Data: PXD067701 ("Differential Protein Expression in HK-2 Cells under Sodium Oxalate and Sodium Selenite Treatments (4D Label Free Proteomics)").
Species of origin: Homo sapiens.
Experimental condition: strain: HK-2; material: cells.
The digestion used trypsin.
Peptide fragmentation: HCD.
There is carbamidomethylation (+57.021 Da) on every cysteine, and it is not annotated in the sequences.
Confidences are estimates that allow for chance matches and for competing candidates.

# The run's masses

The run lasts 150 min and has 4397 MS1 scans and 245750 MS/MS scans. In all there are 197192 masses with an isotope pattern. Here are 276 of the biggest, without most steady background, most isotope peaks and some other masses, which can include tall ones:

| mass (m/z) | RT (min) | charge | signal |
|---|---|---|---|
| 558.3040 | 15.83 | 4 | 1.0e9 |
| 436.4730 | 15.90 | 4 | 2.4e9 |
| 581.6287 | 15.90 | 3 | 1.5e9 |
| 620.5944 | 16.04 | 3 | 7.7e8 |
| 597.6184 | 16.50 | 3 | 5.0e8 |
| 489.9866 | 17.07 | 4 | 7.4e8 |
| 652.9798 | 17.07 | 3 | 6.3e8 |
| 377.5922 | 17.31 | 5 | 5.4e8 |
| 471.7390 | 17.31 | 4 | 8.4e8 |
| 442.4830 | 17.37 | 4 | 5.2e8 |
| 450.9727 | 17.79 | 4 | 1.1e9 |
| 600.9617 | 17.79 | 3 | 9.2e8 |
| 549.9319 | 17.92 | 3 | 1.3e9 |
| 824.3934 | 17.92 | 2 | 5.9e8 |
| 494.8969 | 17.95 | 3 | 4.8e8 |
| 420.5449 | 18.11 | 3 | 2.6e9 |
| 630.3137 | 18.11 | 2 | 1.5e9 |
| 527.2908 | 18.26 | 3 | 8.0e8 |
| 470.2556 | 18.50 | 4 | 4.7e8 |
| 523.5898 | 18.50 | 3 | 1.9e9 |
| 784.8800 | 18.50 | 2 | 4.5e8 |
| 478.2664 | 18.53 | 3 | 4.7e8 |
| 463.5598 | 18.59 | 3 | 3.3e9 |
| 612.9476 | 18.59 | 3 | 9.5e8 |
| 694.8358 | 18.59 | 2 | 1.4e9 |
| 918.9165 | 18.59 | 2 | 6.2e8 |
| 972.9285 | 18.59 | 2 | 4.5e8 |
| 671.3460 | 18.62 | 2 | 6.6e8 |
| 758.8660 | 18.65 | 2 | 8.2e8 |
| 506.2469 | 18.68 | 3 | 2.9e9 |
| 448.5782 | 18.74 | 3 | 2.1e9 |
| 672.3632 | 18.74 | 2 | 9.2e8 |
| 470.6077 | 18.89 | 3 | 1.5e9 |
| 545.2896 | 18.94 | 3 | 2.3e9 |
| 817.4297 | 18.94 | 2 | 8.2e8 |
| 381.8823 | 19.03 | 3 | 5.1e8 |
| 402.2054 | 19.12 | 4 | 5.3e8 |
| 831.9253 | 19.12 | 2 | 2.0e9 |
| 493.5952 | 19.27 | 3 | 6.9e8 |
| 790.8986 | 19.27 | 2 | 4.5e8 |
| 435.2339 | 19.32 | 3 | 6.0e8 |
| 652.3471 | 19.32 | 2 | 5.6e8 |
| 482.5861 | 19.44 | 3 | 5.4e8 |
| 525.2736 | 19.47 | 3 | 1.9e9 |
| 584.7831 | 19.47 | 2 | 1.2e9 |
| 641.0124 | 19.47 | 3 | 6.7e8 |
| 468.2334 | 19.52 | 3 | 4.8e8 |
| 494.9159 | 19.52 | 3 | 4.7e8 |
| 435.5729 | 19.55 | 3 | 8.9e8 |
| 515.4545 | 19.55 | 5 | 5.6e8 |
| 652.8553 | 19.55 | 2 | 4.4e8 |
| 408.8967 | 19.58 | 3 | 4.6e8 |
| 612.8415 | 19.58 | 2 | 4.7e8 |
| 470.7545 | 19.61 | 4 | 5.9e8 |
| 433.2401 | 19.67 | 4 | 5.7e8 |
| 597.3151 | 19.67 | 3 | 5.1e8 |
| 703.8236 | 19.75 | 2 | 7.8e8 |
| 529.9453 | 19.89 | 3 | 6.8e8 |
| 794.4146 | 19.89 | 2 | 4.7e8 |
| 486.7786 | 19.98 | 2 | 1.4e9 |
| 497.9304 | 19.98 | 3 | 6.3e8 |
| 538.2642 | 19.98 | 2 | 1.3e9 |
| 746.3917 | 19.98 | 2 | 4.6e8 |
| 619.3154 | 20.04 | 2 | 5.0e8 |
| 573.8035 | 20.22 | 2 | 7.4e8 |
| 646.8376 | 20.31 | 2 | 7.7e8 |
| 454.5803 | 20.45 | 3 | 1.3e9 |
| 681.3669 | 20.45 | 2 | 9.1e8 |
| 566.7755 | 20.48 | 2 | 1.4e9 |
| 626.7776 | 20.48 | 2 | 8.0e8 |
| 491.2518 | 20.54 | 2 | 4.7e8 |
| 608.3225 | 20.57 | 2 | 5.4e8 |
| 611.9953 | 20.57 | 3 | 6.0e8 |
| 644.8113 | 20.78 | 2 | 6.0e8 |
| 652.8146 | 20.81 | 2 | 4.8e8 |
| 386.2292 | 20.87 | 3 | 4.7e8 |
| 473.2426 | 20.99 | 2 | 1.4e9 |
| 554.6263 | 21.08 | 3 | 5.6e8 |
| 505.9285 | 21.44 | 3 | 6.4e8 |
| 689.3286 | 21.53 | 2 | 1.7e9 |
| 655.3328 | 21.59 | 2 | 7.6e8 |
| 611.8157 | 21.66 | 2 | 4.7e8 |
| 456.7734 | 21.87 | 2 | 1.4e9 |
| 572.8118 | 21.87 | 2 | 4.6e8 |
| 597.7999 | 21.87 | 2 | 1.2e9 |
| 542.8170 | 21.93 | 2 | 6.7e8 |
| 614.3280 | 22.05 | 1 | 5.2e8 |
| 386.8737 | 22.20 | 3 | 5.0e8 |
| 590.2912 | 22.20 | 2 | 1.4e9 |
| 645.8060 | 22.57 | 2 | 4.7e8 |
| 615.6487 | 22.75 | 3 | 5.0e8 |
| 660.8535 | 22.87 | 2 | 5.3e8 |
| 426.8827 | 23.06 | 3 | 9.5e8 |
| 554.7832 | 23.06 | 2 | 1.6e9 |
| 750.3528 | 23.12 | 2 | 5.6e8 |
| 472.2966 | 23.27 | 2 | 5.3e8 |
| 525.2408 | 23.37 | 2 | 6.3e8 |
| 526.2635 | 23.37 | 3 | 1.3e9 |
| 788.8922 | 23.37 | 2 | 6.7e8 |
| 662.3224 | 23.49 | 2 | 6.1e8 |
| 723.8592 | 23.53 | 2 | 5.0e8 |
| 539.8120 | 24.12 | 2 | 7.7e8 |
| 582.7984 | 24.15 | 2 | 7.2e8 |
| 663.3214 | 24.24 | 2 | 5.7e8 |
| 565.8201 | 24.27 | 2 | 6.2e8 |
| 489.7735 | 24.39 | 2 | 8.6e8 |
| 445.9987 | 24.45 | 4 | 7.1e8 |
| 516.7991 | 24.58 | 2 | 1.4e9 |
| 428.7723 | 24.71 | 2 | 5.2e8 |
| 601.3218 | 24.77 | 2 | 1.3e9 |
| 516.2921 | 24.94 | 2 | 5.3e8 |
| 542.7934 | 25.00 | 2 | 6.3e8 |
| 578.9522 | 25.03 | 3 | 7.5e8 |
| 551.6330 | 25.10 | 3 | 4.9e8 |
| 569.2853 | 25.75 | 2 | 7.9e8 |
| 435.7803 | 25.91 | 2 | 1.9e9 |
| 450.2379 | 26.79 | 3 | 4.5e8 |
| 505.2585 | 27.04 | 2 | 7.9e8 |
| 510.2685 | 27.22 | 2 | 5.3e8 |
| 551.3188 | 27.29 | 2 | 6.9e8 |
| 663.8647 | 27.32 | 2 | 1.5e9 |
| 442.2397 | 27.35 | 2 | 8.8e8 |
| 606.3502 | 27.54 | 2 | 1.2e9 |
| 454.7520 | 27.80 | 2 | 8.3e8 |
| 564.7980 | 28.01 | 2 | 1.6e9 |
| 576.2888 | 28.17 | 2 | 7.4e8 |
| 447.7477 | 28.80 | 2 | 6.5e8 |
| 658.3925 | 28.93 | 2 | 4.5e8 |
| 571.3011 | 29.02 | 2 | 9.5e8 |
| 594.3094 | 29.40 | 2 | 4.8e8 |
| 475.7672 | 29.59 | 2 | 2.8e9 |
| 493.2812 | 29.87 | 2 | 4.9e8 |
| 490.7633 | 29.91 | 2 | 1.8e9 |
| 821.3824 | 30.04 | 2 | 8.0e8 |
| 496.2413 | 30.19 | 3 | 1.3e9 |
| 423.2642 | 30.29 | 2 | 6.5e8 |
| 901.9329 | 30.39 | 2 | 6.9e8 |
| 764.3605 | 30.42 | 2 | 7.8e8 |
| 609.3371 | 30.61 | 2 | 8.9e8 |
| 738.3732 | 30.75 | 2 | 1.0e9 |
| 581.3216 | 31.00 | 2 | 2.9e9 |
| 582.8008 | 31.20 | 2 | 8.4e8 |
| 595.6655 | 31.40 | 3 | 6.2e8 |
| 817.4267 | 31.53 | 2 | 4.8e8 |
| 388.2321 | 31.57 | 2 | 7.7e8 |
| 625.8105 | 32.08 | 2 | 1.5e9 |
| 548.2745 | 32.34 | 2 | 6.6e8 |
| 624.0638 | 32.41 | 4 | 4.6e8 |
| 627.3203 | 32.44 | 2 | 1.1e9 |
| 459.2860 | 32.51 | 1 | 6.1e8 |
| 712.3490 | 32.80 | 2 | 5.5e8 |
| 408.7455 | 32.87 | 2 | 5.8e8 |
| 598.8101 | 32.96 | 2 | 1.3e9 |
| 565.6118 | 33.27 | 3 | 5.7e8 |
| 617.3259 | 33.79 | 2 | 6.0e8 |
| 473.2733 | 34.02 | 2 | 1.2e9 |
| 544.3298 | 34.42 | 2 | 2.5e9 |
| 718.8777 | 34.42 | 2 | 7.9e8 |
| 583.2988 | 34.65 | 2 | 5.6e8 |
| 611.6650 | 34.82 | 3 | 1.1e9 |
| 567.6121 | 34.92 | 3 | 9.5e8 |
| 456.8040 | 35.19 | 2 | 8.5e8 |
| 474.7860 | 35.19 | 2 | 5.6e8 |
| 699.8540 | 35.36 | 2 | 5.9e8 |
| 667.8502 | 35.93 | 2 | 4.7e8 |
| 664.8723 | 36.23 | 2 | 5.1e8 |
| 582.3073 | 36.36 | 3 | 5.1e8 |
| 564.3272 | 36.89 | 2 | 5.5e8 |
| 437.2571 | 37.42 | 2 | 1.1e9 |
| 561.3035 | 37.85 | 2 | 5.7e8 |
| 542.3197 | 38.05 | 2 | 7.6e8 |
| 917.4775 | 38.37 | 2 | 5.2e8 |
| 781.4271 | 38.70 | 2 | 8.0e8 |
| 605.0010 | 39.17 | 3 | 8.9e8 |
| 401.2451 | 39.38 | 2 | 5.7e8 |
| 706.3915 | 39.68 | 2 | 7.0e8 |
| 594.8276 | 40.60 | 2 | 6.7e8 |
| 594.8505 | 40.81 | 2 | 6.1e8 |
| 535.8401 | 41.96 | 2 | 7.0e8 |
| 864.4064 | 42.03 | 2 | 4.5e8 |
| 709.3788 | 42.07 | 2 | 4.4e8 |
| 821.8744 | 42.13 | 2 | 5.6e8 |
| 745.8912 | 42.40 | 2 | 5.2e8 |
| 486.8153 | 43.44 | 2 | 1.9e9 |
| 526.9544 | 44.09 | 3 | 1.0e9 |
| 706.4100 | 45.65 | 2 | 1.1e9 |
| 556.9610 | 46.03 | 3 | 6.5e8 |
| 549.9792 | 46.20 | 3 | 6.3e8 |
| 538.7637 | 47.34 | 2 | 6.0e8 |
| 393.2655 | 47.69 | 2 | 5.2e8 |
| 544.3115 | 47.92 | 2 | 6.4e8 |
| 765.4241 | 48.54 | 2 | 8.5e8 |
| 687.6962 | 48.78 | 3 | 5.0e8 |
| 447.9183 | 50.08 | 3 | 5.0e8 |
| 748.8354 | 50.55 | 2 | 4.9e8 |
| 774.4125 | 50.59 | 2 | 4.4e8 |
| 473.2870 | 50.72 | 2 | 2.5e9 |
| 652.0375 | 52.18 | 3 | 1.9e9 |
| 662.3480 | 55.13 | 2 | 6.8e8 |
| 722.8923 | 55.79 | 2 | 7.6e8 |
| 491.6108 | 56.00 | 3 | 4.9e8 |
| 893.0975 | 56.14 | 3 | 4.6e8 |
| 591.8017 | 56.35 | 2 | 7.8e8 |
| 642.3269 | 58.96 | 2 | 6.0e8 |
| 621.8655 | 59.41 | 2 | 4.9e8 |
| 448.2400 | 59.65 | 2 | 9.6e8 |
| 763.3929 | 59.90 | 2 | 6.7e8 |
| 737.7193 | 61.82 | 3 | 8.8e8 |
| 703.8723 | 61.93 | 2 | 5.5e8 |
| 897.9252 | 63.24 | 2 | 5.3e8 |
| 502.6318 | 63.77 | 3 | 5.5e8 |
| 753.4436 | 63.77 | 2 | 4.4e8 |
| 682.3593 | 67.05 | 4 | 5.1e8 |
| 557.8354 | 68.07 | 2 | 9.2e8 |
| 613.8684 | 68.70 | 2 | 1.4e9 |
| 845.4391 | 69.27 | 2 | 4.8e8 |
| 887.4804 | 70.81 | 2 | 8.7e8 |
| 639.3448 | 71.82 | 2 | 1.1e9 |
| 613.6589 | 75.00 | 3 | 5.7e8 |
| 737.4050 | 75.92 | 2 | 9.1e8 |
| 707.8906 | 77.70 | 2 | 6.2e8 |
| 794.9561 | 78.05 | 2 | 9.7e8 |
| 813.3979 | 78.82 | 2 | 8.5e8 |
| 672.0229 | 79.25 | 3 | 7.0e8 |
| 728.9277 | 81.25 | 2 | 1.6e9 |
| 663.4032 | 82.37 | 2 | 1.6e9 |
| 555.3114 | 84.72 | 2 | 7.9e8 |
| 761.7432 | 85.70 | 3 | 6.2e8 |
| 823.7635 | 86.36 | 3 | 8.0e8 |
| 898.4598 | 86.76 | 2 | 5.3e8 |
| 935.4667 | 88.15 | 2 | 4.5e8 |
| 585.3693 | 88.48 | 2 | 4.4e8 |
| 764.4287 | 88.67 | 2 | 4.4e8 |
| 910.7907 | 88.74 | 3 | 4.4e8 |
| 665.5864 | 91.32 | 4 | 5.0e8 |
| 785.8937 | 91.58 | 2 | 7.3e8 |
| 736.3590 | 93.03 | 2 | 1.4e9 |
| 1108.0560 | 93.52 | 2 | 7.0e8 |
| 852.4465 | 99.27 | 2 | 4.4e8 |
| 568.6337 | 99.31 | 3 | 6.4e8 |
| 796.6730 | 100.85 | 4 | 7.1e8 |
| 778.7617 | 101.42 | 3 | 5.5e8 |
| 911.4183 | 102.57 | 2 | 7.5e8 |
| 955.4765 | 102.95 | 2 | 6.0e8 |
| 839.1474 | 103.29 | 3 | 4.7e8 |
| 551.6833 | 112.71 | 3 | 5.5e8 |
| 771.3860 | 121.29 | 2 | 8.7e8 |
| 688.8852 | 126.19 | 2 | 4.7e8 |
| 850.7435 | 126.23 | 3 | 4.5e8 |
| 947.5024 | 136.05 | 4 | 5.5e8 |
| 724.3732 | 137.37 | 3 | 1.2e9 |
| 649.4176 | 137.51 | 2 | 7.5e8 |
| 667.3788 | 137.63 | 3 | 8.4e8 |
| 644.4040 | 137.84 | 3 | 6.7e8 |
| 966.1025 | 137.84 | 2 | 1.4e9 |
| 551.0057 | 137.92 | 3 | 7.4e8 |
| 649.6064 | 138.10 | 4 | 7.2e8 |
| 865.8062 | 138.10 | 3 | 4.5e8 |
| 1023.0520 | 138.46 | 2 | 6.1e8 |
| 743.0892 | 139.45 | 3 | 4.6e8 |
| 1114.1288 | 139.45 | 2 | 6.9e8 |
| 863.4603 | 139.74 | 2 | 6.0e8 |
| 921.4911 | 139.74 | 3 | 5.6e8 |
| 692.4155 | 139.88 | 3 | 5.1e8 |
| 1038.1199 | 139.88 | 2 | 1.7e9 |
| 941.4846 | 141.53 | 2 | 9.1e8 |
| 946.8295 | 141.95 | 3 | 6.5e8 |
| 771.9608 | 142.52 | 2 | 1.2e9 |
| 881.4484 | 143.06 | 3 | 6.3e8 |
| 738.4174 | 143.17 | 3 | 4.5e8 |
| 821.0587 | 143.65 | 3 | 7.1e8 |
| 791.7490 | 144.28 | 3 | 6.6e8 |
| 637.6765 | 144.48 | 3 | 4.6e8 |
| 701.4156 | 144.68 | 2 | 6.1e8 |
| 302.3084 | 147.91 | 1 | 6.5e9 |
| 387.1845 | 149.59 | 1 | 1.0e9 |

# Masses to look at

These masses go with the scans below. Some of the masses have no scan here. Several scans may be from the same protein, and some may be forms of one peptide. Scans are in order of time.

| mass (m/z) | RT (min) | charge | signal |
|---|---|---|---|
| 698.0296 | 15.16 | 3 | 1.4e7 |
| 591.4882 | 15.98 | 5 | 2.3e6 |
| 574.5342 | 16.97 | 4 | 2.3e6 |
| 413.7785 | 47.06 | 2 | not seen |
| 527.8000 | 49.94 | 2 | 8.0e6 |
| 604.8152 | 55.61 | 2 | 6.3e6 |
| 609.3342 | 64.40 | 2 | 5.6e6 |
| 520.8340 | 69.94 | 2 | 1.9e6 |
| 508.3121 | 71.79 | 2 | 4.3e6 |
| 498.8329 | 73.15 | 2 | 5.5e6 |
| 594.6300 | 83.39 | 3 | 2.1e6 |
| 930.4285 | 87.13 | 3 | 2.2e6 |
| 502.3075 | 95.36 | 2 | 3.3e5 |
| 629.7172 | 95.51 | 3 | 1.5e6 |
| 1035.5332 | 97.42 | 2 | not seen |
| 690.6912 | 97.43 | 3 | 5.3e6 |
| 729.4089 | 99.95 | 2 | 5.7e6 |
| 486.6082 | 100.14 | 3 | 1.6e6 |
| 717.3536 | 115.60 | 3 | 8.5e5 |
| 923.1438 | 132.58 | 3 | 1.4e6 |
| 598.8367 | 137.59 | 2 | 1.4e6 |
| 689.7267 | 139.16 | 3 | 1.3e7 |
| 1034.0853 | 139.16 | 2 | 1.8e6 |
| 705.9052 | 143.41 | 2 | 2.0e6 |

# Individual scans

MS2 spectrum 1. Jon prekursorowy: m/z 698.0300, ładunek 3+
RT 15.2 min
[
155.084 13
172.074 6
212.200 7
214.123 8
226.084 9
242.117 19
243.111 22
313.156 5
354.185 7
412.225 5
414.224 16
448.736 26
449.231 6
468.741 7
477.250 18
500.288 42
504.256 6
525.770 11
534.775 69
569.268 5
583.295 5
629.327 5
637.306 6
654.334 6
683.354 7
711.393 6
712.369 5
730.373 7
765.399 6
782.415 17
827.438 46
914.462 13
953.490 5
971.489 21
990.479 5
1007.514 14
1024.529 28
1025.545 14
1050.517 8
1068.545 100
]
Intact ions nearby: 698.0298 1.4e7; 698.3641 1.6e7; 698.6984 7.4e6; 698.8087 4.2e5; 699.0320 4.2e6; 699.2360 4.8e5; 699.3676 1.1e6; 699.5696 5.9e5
Best hit: NQKPSQVNGAPGSPTEPAGQK, probability 99%
Protein: Myb-binding protein 1A (MYBBP1A, Q9BQG0)
Peak identities: y5+ 500.288, y6+ 629.327, y7+ 730.373, y8+ 827.438, y8++ 414.224, y9+ 914.462, y10+ 971.489, y11+ 1068.545, y11++ 534.775, b2+ 243.111, b6+ 683.354, b7+ 782.415, b8++ 448.736, b9+ 953.490, b9++ 477.250, b10+ 1024.529, y7-H2O+ 712.369, y9-NH3++ 449.231, y11-H2O++ 525.770, b2-NH3+ 226.084, b3-NH3+ 354.185, b7-NH3+ 765.399, b9-NH3++ 468.741, b10-NH3+ 1007.514, b10-NH3++ 504.256, int PG 155.084, int NG 172.074, int VN 214.123, int PGS 242.117, int PSQ 313.156, int PSQV 412.225

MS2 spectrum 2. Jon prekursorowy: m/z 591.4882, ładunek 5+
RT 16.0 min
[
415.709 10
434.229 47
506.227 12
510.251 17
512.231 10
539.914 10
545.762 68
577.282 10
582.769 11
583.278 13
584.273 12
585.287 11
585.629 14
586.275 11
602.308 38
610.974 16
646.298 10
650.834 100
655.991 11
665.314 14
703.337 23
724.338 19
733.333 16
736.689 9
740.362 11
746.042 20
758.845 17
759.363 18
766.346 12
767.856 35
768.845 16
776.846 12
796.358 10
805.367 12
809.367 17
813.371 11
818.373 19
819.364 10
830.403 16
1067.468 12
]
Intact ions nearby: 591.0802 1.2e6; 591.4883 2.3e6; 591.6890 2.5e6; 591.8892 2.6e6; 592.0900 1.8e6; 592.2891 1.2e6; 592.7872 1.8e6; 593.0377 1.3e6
Best hit: IREEELCHHSSSSTPLAADRESQGEK, probability 90%
Protein: Nuclear envelope pore membrane protein POM 121 (POM121, Q96HA1)
Peak identities: y9++ 510.251, y10++ 545.762, y11++ 602.308, y12++ 650.834, y12+++ 434.229, y21+++ 766.346, y22+++ 809.367, b10++ 646.298, b12++ 733.333, b13++ 776.846, b15+++ 584.273, b12-H2O++ 724.338, b13-H2O++ 767.856, b14-H2O++ 818.373

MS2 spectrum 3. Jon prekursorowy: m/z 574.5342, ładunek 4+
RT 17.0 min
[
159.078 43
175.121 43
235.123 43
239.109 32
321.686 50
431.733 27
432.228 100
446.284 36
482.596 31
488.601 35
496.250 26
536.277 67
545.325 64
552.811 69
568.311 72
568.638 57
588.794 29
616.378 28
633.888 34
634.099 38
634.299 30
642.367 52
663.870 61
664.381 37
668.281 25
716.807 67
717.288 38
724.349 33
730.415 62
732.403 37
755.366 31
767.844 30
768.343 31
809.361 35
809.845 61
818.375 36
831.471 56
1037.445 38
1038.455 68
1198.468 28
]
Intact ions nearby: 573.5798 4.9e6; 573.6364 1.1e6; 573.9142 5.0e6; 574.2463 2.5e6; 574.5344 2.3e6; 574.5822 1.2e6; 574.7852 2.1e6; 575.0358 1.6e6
Best hit: IREEELCHHSSSSTPLAADR, probability 60%
Protein: Nuclear envelope pore membrane protein POM 121 (POM121, Q96HA1), if the peptide is right
Peak identities: y1+ 175.121, y4+ 432.228, y6+ 642.367, y6++ 321.686, b13-H2O++ 767.844, b13-NH3++ 768.343, b14-H2O++ 818.375

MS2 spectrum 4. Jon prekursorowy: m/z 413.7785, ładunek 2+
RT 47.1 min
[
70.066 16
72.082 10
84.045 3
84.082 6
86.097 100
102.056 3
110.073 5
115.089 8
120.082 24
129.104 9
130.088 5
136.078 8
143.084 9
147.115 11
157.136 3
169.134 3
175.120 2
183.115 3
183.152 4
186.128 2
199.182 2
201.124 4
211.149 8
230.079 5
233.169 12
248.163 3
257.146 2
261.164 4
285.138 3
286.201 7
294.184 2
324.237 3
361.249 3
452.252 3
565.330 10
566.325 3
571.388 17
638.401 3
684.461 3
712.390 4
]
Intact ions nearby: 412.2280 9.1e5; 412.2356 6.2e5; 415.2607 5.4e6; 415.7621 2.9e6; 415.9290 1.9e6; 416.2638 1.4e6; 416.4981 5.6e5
Best hit: AALPLLTK, probability 99%
Protein: Myb-binding protein 1A (MYBBP1A, Q9BQG0)
Peak identities: y1+ 147.115, y2+ 248.163, y3+ 361.249, y5+ 571.388, y5++ 286.201, b2+ 143.084, y1-H2O+ 129.104, y1-NH3+ 130.088, a2+ 115.089, imm(P) 70.066, imm(K-NH3) 84.082, imm(L/I) 86.097

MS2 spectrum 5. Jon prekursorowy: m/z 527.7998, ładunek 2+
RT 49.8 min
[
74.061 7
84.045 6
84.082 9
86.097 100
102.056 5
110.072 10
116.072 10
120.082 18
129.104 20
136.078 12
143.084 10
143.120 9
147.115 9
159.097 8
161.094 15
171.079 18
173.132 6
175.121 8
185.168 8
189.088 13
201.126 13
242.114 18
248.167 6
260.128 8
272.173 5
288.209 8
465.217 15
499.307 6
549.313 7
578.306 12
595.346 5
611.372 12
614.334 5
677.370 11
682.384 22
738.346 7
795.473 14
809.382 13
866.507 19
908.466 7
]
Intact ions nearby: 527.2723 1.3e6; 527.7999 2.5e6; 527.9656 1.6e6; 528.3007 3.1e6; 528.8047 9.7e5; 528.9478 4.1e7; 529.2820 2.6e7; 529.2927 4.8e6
Best hit: STALSSFLTK, probability 99%
Protein: Myb-binding protein 1A (MYBBP1A, Q9BQG0)
Peak identities: y1+ 147.115, y2+ 248.167, y5+ 595.346, y6+ 682.384, y7+ 795.473, y8+ 866.507, b2+ 189.088, b3+ 260.128, b9+ 908.466, y1-H2O+ 129.104, b2-H2O+ 171.079, b3-H2O+ 242.114, a2+ 161.094, int LS-CO 173.132, int LS 201.126, imm(T) 74.061, imm(K-NH3) 84.082, imm(L/I) 86.097, imm(F) 120.082

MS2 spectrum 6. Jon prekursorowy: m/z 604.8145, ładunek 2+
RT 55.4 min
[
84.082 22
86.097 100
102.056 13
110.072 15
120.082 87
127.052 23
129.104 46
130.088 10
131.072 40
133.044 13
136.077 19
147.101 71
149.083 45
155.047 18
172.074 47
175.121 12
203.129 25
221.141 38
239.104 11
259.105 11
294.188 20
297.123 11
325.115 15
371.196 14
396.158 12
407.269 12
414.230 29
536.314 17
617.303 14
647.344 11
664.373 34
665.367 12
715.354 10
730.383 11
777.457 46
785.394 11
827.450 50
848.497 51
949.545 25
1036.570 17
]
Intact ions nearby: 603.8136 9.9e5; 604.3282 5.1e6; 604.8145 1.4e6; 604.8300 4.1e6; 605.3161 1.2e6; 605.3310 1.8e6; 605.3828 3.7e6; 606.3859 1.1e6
Best hit: FSFPLENQAR, probability 80%
Protein: Myb-binding protein 1A (MYBBP1A, Q9BQG0), if the peptide is right
Peak identities: y1+ 175.121, y5+ 617.303, y6+ 730.383, y7+ 827.450, imm(L/I) 86.097, imm(E) 102.056, imm(F) 120.082

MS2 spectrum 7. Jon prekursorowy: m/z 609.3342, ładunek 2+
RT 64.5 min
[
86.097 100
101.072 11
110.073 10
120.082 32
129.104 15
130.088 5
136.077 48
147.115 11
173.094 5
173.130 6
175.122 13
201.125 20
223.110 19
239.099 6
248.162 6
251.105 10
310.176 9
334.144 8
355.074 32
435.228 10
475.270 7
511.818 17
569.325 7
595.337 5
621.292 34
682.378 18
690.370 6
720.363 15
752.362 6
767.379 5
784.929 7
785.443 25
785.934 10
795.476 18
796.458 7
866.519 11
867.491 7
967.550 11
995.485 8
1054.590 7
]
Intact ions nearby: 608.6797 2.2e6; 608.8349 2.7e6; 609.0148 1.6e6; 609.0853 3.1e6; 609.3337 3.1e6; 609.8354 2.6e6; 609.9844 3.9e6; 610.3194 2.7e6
Compared with scan 5, this peptide measures about 163.07 Da heavier. Shared peaks include scan 5's y1+, y2+, y5+, y6+, y7+ and y8+.
Best hit: YSTALSSFLTK, probability 99%
Protein: Myb-binding protein 1A (MYBBP1A, Q9BQG0)
Peak identities: y1+ 147.115, y2+ 248.162, y5+ 595.337, y6+ 682.378, y7+ 795.476, y8+ 866.519, y9+ 967.550, y10+ 1054.590, b2+ 251.105, y1-H2O+ 129.104, y1-NH3+ 130.088, y9-H2O++ 475.270, b3-H2O+ 334.144, a2+ 223.110, int TA 173.094, int LS-CO 173.130, int LS 201.125, int LSSF 435.228, imm(L/I) 86.097, imm(F) 120.082, imm(Y) 136.077

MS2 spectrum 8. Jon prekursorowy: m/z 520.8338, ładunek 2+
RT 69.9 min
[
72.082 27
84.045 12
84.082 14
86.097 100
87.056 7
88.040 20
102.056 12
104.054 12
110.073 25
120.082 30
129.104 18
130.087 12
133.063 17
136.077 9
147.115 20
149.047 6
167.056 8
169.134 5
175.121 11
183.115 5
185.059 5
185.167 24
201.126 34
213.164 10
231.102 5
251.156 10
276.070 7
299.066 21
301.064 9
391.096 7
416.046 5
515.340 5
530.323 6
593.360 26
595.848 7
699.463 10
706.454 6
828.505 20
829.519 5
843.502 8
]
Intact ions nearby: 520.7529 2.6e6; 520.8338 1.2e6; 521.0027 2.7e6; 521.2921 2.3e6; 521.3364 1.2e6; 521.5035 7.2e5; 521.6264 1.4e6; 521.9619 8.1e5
Best hit: VLEALQVLR, probability 90%
Protein: WD repeat-containing protein 26 (WDR26, Q9H7D7)
Peak identities: y1+ 175.121, y6+ 699.463, y7+ 828.505, b2+ 213.164, a2+ 185.167, imm(V) 72.082, imm(E-H2O) 84.045, imm(L/I) 86.097, imm(E) 102.056

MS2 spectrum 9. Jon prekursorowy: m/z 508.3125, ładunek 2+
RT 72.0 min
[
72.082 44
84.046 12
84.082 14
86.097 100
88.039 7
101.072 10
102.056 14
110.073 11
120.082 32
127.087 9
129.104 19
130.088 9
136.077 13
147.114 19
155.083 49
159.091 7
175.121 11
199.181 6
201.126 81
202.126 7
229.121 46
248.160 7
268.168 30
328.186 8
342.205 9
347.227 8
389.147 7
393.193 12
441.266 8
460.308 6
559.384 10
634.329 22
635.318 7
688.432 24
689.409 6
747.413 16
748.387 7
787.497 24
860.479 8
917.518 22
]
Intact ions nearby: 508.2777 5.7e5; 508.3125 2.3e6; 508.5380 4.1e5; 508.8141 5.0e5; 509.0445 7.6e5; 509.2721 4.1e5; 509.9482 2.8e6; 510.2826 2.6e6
Best hit: DLVEVLVTK, probability 99%
Protein: Myb-binding protein 1A (MYBBP1A, Q9BQG0)
Peak identities: y1+ 147.114, y2+ 248.160, y3+ 347.227, y4+ 460.308, y5+ 559.384, y6+ 688.432, y7+ 787.497, b2+ 229.121, b3+ 328.186, y1-H2O+ 129.104, y1-NH3+ 130.088, a1+ 88.039, a2+ 201.126, int LVE 342.205, imm(V) 72.082, imm(E-H2O) 84.046, imm(K-NH3) 84.082, imm(L/I) 86.097, imm(E) 102.056, a2+ isotope 202.126

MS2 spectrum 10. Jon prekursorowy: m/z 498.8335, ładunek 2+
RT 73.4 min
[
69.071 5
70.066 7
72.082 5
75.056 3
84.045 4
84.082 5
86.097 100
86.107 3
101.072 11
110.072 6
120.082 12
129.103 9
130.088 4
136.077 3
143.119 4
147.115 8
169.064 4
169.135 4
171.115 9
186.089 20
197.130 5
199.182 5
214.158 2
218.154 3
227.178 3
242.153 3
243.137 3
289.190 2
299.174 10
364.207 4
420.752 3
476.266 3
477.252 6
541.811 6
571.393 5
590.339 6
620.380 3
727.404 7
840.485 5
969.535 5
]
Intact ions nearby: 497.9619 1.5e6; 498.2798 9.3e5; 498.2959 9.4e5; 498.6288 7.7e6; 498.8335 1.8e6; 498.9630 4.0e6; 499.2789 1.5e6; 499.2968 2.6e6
Best hit: unidentified

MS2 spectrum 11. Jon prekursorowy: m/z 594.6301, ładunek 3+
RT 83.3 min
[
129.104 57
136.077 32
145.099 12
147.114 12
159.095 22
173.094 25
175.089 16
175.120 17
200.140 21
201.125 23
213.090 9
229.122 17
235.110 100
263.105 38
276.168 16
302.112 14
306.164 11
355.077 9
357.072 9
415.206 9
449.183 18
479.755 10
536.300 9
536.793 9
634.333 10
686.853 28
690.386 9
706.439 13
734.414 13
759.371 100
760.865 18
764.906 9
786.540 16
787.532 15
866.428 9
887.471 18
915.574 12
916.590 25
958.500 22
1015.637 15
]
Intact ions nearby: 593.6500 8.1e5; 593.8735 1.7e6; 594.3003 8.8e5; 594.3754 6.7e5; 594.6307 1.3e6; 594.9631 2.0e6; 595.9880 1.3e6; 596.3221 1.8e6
Best hit: DFFWDIAKPEQETR, probability 99%
Protein: Myb-binding protein 1A (MYBBP1A, Q9BQG0)
Peak identities: y1+ 175.120, y2+ 276.168, y6+ 759.371, y7+ 887.471, y8+ 958.500, y8++ 479.755, y9++ 536.300, y11++ 686.853, b2+ 263.105, a2+ 235.110, int AK 200.140, int DI-CO 201.125, int DI 229.122, int FWD 449.183, imm(W) 159.095

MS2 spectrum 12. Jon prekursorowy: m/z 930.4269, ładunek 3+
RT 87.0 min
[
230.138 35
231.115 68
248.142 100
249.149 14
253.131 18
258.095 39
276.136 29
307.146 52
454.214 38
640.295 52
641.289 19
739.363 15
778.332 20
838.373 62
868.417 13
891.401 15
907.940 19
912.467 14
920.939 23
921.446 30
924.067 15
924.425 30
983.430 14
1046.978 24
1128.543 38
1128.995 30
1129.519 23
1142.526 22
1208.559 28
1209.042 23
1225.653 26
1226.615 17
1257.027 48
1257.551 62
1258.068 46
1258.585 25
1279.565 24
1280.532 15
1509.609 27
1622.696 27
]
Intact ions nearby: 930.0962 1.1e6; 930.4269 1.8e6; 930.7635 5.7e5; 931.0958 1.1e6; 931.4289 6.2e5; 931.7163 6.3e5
Best hit: QFPCYTQQILTEHCN[+0.9840]EVWFCK, probability 85% / QFPCYTQQILTEHCNEVWFCK at M+1, probability 5%
Protein: WD repeat-containing protein 26 (WDR26, Q9H7D7)
Peak identities (first sequence): y2+ 307.146, y3+ 454.214, y4+ 640.295, y5+ 739.363, y6+ 868.417, y7+ 983.430, y9+ 1280.532, y17++ 1128.995, y18++ 1209.042, y19++ 1257.551, b2+ 276.136, a2+ 248.142, precursor-H2O+++ 924.425

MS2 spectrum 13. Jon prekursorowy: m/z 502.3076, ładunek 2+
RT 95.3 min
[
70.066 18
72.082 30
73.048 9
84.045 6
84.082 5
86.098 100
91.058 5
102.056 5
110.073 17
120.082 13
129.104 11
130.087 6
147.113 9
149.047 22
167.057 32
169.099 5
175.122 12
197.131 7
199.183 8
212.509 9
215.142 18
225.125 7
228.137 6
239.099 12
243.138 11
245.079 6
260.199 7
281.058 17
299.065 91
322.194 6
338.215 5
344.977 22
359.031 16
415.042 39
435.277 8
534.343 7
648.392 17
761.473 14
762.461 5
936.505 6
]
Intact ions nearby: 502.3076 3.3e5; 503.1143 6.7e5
Best hit: ELLNVLFR, probability 99%
Protein: Myb-binding protein 1A (MYBBP1A, Q9BQG0)
Peak identities: y1+ 175.122, y2+ 322.194, y3+ 435.277, y4+ 534.343, y5+ 648.392, y6+ 761.473, b2+ 243.138, b2-H2O+ 225.125, b3-H2O+ 338.215, a1+ 102.056, a2+ 215.142, imm(V) 72.082, imm(E-H2O) 84.045, imm(L/I) 86.098, imm(F) 120.082

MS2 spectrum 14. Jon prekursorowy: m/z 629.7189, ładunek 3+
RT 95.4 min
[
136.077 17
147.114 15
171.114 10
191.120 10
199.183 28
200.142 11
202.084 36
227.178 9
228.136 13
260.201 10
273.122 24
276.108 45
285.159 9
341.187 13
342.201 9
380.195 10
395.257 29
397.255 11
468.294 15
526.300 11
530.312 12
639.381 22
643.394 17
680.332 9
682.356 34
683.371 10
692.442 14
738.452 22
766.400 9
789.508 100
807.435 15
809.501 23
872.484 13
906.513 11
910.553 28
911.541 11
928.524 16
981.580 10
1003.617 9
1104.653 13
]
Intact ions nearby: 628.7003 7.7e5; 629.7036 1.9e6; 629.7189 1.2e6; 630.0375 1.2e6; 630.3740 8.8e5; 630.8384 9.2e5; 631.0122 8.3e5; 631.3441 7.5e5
Best hit: SNAINIGLTTLPPVHVIK, probability 90%
Protein: FH1/FH2 domain-containing protein 1 (FHOD1, Q9Y613)
Peak identities: y1+ 147.114, y2+ 260.201, y6+ 692.442, y7+ 789.508, y7++ 395.257, b2+ 202.084, b3+ 273.122, int NIG 285.159, int PPVHV 530.312
Probable co-eluting peptide: LIDLHTNVATAVLEHIK/3 at m/z 629.70, with b2+ 227.178, y4+ 526.300, y7+ 809.501, b8+ 906.513, y9+ 981.580

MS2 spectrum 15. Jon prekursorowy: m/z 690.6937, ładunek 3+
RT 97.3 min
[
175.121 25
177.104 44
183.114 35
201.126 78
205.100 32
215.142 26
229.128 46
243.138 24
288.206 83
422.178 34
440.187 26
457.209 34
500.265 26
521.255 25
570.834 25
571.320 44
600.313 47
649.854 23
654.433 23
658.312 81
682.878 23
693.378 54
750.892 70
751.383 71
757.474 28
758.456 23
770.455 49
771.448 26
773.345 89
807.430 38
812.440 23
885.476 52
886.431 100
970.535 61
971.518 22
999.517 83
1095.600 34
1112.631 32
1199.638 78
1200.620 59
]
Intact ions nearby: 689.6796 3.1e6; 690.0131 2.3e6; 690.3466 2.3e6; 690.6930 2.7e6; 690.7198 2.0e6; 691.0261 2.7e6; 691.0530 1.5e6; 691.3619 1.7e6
Best hit: LDNNLDSVSLLIDHVCSR, probability 99%
Protein: WD repeat-containing protein 26 (WDR26, Q9H7D7)
Peak identities: y1+ 175.121, y4+ 521.255, y5+ 658.312, y6+ 773.345, y7+ 886.431, y8+ 999.517, y8++ 500.265, y10+ 1199.638, y10++ 600.313, y11++ 649.854, y12++ 693.378, y13++ 750.892, y14++ 807.430, b4+ 457.209, b4-NH3+ 440.187, a2+ 201.126

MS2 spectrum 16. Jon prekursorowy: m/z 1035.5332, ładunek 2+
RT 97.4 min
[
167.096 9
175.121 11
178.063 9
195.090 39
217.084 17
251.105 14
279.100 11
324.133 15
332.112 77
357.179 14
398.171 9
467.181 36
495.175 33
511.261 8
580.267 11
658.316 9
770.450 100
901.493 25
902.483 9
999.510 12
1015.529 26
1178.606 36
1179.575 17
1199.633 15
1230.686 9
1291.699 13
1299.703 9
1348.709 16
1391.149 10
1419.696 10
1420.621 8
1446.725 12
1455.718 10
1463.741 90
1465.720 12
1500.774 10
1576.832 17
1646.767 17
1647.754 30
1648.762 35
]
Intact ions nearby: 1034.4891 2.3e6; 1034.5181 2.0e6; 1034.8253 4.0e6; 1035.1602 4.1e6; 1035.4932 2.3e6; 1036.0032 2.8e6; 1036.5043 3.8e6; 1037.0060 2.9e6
Same neutral mass as scan 15, at another charge and at about the same time. Recurring here: scan 15's y1+, y5+, y8+ and y10+.
Best hit: LDNNLDSVSLLIDHVCSR, probability 90%
Protein: WD repeat-containing protein 26 (WDR26, Q9H7D7)
Peak identities: y1+ 175.121, y5+ 658.316, y8+ 999.510, y10+ 1199.633, y13+ 1500.774

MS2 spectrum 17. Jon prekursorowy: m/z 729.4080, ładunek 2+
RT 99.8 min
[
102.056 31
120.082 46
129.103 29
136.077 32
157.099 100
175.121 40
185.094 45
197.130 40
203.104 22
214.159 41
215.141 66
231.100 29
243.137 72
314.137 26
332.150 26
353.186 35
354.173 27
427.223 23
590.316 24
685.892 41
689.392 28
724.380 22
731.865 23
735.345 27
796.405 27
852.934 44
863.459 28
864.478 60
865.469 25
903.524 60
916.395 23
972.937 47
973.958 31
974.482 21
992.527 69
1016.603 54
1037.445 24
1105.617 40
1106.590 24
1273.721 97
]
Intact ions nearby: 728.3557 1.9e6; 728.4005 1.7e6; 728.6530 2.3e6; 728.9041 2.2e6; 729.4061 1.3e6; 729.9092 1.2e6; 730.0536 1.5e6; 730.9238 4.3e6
Best hit: SPPALQGYVAWLR, probability 99%
Protein: Myb-binding protein 1A (MYBBP1A, Q9BQG0)
Peak identities: y1+ 175.121, y7+ 864.478, y8+ 992.527, y9+ 1105.617, y11+ 1273.721, y12++ 685.892, b2+ 185.094, b4+ 353.186, b8-H2O+ 796.405, a2+ 157.099, imm(Y) 136.077

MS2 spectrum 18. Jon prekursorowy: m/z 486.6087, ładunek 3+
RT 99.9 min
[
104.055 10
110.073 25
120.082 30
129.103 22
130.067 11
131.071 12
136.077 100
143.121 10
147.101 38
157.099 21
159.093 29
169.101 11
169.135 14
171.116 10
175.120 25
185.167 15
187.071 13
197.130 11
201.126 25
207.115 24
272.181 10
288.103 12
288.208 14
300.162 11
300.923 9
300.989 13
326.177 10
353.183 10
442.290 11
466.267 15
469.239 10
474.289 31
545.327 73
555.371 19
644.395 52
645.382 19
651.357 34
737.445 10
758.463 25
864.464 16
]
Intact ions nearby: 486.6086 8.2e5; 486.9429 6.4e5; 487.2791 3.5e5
Same neutral mass as scan 17, at another charge and at about the same time. Recurring here: that scan's b4+, y1+ and y7+.
Best hit: SPPALQGYVAWLR, probability 99%
Protein: Myb-binding protein 1A (MYBBP1A, Q9BQG0)
Peak identities: y1+ 175.120, y2+ 288.208, y3+ 474.289, y4+ 545.327, y5+ 644.395, y7+ 864.464, b4+ 353.183, b5+ 466.267, b7+ 651.357, a2+ 157.099, int VA-CO 143.121, int PA 169.101, int VA 171.116, imm(Y) 136.077, imm(W) 159.093

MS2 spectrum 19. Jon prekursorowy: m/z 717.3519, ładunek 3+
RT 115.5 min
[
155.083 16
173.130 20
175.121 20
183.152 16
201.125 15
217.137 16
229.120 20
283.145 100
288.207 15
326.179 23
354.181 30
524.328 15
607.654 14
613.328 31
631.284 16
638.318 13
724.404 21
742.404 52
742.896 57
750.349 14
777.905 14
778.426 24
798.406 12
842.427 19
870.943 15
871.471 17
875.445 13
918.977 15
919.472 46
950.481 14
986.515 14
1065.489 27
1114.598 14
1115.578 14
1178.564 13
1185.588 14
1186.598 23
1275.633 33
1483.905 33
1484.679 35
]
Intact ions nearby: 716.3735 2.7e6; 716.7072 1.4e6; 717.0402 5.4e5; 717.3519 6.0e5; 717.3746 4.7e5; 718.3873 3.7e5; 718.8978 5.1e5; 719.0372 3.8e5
Best hit: VEELCPFPLDSLQQEMSK, probability 90%
Protein: 2-oxoadipate dehydrogenase complex component E1 (DHTKD1, Q96HY7)
Peak identities: y6+ 750.349, y8+ 950.481, y9+ 1065.489, y10+ 1178.564, y11+ 1275.633, y11++ 638.318, b2+ 229.120, b5+ 631.284, a2+ 201.125

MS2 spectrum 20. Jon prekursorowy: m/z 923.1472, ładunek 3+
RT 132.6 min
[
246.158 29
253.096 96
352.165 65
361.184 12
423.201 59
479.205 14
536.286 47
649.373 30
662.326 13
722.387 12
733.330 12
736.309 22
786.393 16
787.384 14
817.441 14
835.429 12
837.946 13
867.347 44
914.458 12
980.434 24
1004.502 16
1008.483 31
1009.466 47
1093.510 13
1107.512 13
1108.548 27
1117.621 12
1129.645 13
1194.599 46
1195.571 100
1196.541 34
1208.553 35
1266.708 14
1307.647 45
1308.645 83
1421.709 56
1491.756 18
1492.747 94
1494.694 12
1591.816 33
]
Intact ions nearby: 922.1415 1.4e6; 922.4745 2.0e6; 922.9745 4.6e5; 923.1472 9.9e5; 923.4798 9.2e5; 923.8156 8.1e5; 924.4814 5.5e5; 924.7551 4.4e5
Best hit: LIGQHLN[+0.9840]GLGLNQTVDLLMQESGCR, probability 60% / LIGQHLNGLGLN[+0.9840]QTVDLLMQESGCR, probability 20% / LIGQHLNGLGLNQ[+0.9840]TVDLLMQESGCR, probability 5%
These differ only in where the modification sits.
Protein: WD repeat-containing protein 26 (WDR26, Q9H7D7)
Peak identities (first sequence): y4+ 479.205, y6+ 736.309, y7+ 867.347, y8+ 980.434, y9+ 1093.510, y10+ 1208.553, b16++ 837.946, b14-NH3++ 722.387

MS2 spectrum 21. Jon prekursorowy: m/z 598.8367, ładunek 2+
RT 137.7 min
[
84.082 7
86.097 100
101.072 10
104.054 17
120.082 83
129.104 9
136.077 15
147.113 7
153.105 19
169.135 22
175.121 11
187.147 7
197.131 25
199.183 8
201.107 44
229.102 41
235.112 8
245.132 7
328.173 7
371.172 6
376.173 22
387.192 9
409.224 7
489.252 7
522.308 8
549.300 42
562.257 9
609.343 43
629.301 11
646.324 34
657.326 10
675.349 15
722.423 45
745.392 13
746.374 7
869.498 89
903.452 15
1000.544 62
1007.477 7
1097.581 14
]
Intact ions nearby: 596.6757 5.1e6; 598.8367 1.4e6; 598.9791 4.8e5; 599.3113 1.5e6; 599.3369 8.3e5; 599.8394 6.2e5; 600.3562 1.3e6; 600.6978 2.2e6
Best hit: VPMFLSLFSR, probability 99%
Protein: Myb-binding protein 1A (MYBBP1A, Q9BQG0)
Peak identities: y1+ 175.121, y3+ 409.224, y4+ 522.308, y5+ 609.343, y6+ 722.423, y7+ 869.498, y8+ 1000.544, y9+ 1097.581, y9++ 549.300, b2+ 197.131, b3+ 328.173, a2+ 169.135, int PM-CO 201.107, int PM 229.102, int FS 235.112, int PMF 376.173, imm(L/I) 86.097, imm(M) 104.054, imm(F) 120.082

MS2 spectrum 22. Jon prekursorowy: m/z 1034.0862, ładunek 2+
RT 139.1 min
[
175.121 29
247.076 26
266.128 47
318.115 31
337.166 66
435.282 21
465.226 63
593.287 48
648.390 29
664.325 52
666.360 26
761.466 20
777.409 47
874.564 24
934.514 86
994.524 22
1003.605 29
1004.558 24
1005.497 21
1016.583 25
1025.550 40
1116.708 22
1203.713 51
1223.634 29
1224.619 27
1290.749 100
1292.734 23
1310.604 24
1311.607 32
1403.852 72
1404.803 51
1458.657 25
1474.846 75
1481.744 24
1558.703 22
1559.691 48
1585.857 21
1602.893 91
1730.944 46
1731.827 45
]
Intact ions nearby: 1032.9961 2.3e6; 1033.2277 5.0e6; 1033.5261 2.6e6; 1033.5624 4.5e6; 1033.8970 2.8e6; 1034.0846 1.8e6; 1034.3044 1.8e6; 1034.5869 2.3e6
Against scan 13, the neutral mass is about 1063.56 Da heavier. Shared peaks include that scan's y1+, y3+, y5+ and y6+.
Best hit: AQHQQALSSLELLNVLFR, probability 99%
Protein: Myb-binding protein 1A (MYBBP1A, Q9BQG0)
Peak identities: y1+ 175.121, y3+ 435.282, y5+ 648.390, y6+ 761.466, y7+ 874.564, y8+ 1003.605, y9+ 1116.708, y10+ 1203.713, y11+ 1290.749, y12+ 1403.852, y16++ 934.514, b3+ 337.166, b4+ 465.226, b5+ 593.287, b6+ 664.325, b7+ 777.409, precursor-NH3++ 1025.550, int QH 266.128

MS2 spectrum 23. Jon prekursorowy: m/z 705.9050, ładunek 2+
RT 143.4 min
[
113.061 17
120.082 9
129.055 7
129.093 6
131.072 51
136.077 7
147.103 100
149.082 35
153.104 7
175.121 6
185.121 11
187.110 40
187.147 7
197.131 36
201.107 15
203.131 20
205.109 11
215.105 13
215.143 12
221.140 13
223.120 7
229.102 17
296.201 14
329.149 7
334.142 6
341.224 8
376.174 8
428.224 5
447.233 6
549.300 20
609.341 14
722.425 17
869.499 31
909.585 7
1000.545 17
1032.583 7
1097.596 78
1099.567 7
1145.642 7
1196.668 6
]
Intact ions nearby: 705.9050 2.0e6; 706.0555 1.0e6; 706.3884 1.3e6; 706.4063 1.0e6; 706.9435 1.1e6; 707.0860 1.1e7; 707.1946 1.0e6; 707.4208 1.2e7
Against scan 21, this peptide measures about 214.14 Da heavier. Shared peaks include scan 21's y1+, y5+, y6+, y7+, y8+, y9+ and y9++.
Best hit: LTVPMFLSLFSR, probability 99%
Protein: Myb-binding protein 1A (MYBBP1A, Q9BQG0)
Peak identities: y1+ 175.121, y5+ 609.341, y6+ 722.425, y7+ 869.499, y8+ 1000.545, y9+ 1097.596, y9++ 549.300, y10+ 1196.668, b2+ 215.143, b2-H2O+ 197.131, b3-H2O+ 296.201, a2+ 187.147, int PMF 376.174, imm(F) 120.082

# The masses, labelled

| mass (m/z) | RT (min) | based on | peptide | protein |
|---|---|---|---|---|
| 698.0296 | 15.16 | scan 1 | NQKPSQVNGAPGSPTEPAGQK | MYBBP1A |
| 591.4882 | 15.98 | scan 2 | IREEELCHHSSSSTPLAADRESQGEK | POM121 |
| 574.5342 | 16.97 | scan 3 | IREEELCHHSSSSTPLAADR (uncertain) | POM121, if the peptide is right |
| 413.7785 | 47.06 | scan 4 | AALPLLTK | MYBBP1A |
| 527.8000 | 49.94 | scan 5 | STALSSFLTK | MYBBP1A |
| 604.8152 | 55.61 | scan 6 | FSFPLENQAR (uncertain) | MYBBP1A, if the peptide is right |
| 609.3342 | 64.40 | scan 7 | YSTALSSFLTK | MYBBP1A |
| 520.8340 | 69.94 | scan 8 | VLEALQVLR | WDR26 |
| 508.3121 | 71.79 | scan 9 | DLVEVLVTK | MYBBP1A |
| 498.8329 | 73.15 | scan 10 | unknown | - |
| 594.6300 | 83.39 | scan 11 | DFFWDIAKPEQETR | MYBBP1A |
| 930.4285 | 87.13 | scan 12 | QFPCYTQQILTEHCN[+0.9840]EVWFCK (modification uncertain) | WDR26 |
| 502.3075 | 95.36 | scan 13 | ELLNVLFR | MYBBP1A |
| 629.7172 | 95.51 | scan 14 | SNAINIGLTTLPPVHVIK | FHOD1 |
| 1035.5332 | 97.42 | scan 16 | LDNNLDSVSLLIDHVCSR | WDR26 |
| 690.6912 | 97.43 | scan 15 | LDNNLDSVSLLIDHVCSR | WDR26 |
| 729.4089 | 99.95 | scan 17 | SPPALQGYVAWLR | MYBBP1A |
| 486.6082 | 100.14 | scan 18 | SPPALQGYVAWLR | MYBBP1A |
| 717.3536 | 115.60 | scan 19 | VEELCPFPLDSLQQEMSK | DHTKD1 |
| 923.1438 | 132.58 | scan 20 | LIGQHLN[+0.9840]GLGLNQTVDLLMQESGCR (site uncertain) | WDR26 |
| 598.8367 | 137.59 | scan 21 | VPMFLSLFSR | MYBBP1A |
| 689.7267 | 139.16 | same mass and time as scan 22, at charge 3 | AQHQQALSSLELLNVLFR | MYBBP1A |
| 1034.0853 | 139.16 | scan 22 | AQHQQALSSLELLNVLFR | MYBBP1A |
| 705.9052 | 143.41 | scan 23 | LTVPMFLSLFSR | MYBBP1A |

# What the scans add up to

- Scans 1, 4, 5, 7, 9, 11, 13, 17, 18, 21, 22 and 23: 11 peptides of Myb-binding protein 1A (MYBBP1A, Q9BQG0). These scans cover residues 37-50, 311-318, 399-411, 830-838, 978-988, 993-1004, 1077-1094 and 1255-1275 of its 1328 residues. Scan 6 may belong here too.
- Scans 8, 12, 15, 16 and 20: 4 peptides of WD repeat-containing protein 26 (WDR26, Q9H7D7). These scans cover residues 130-154, 229-237, 323-340 and 342-362 of its 661 residues.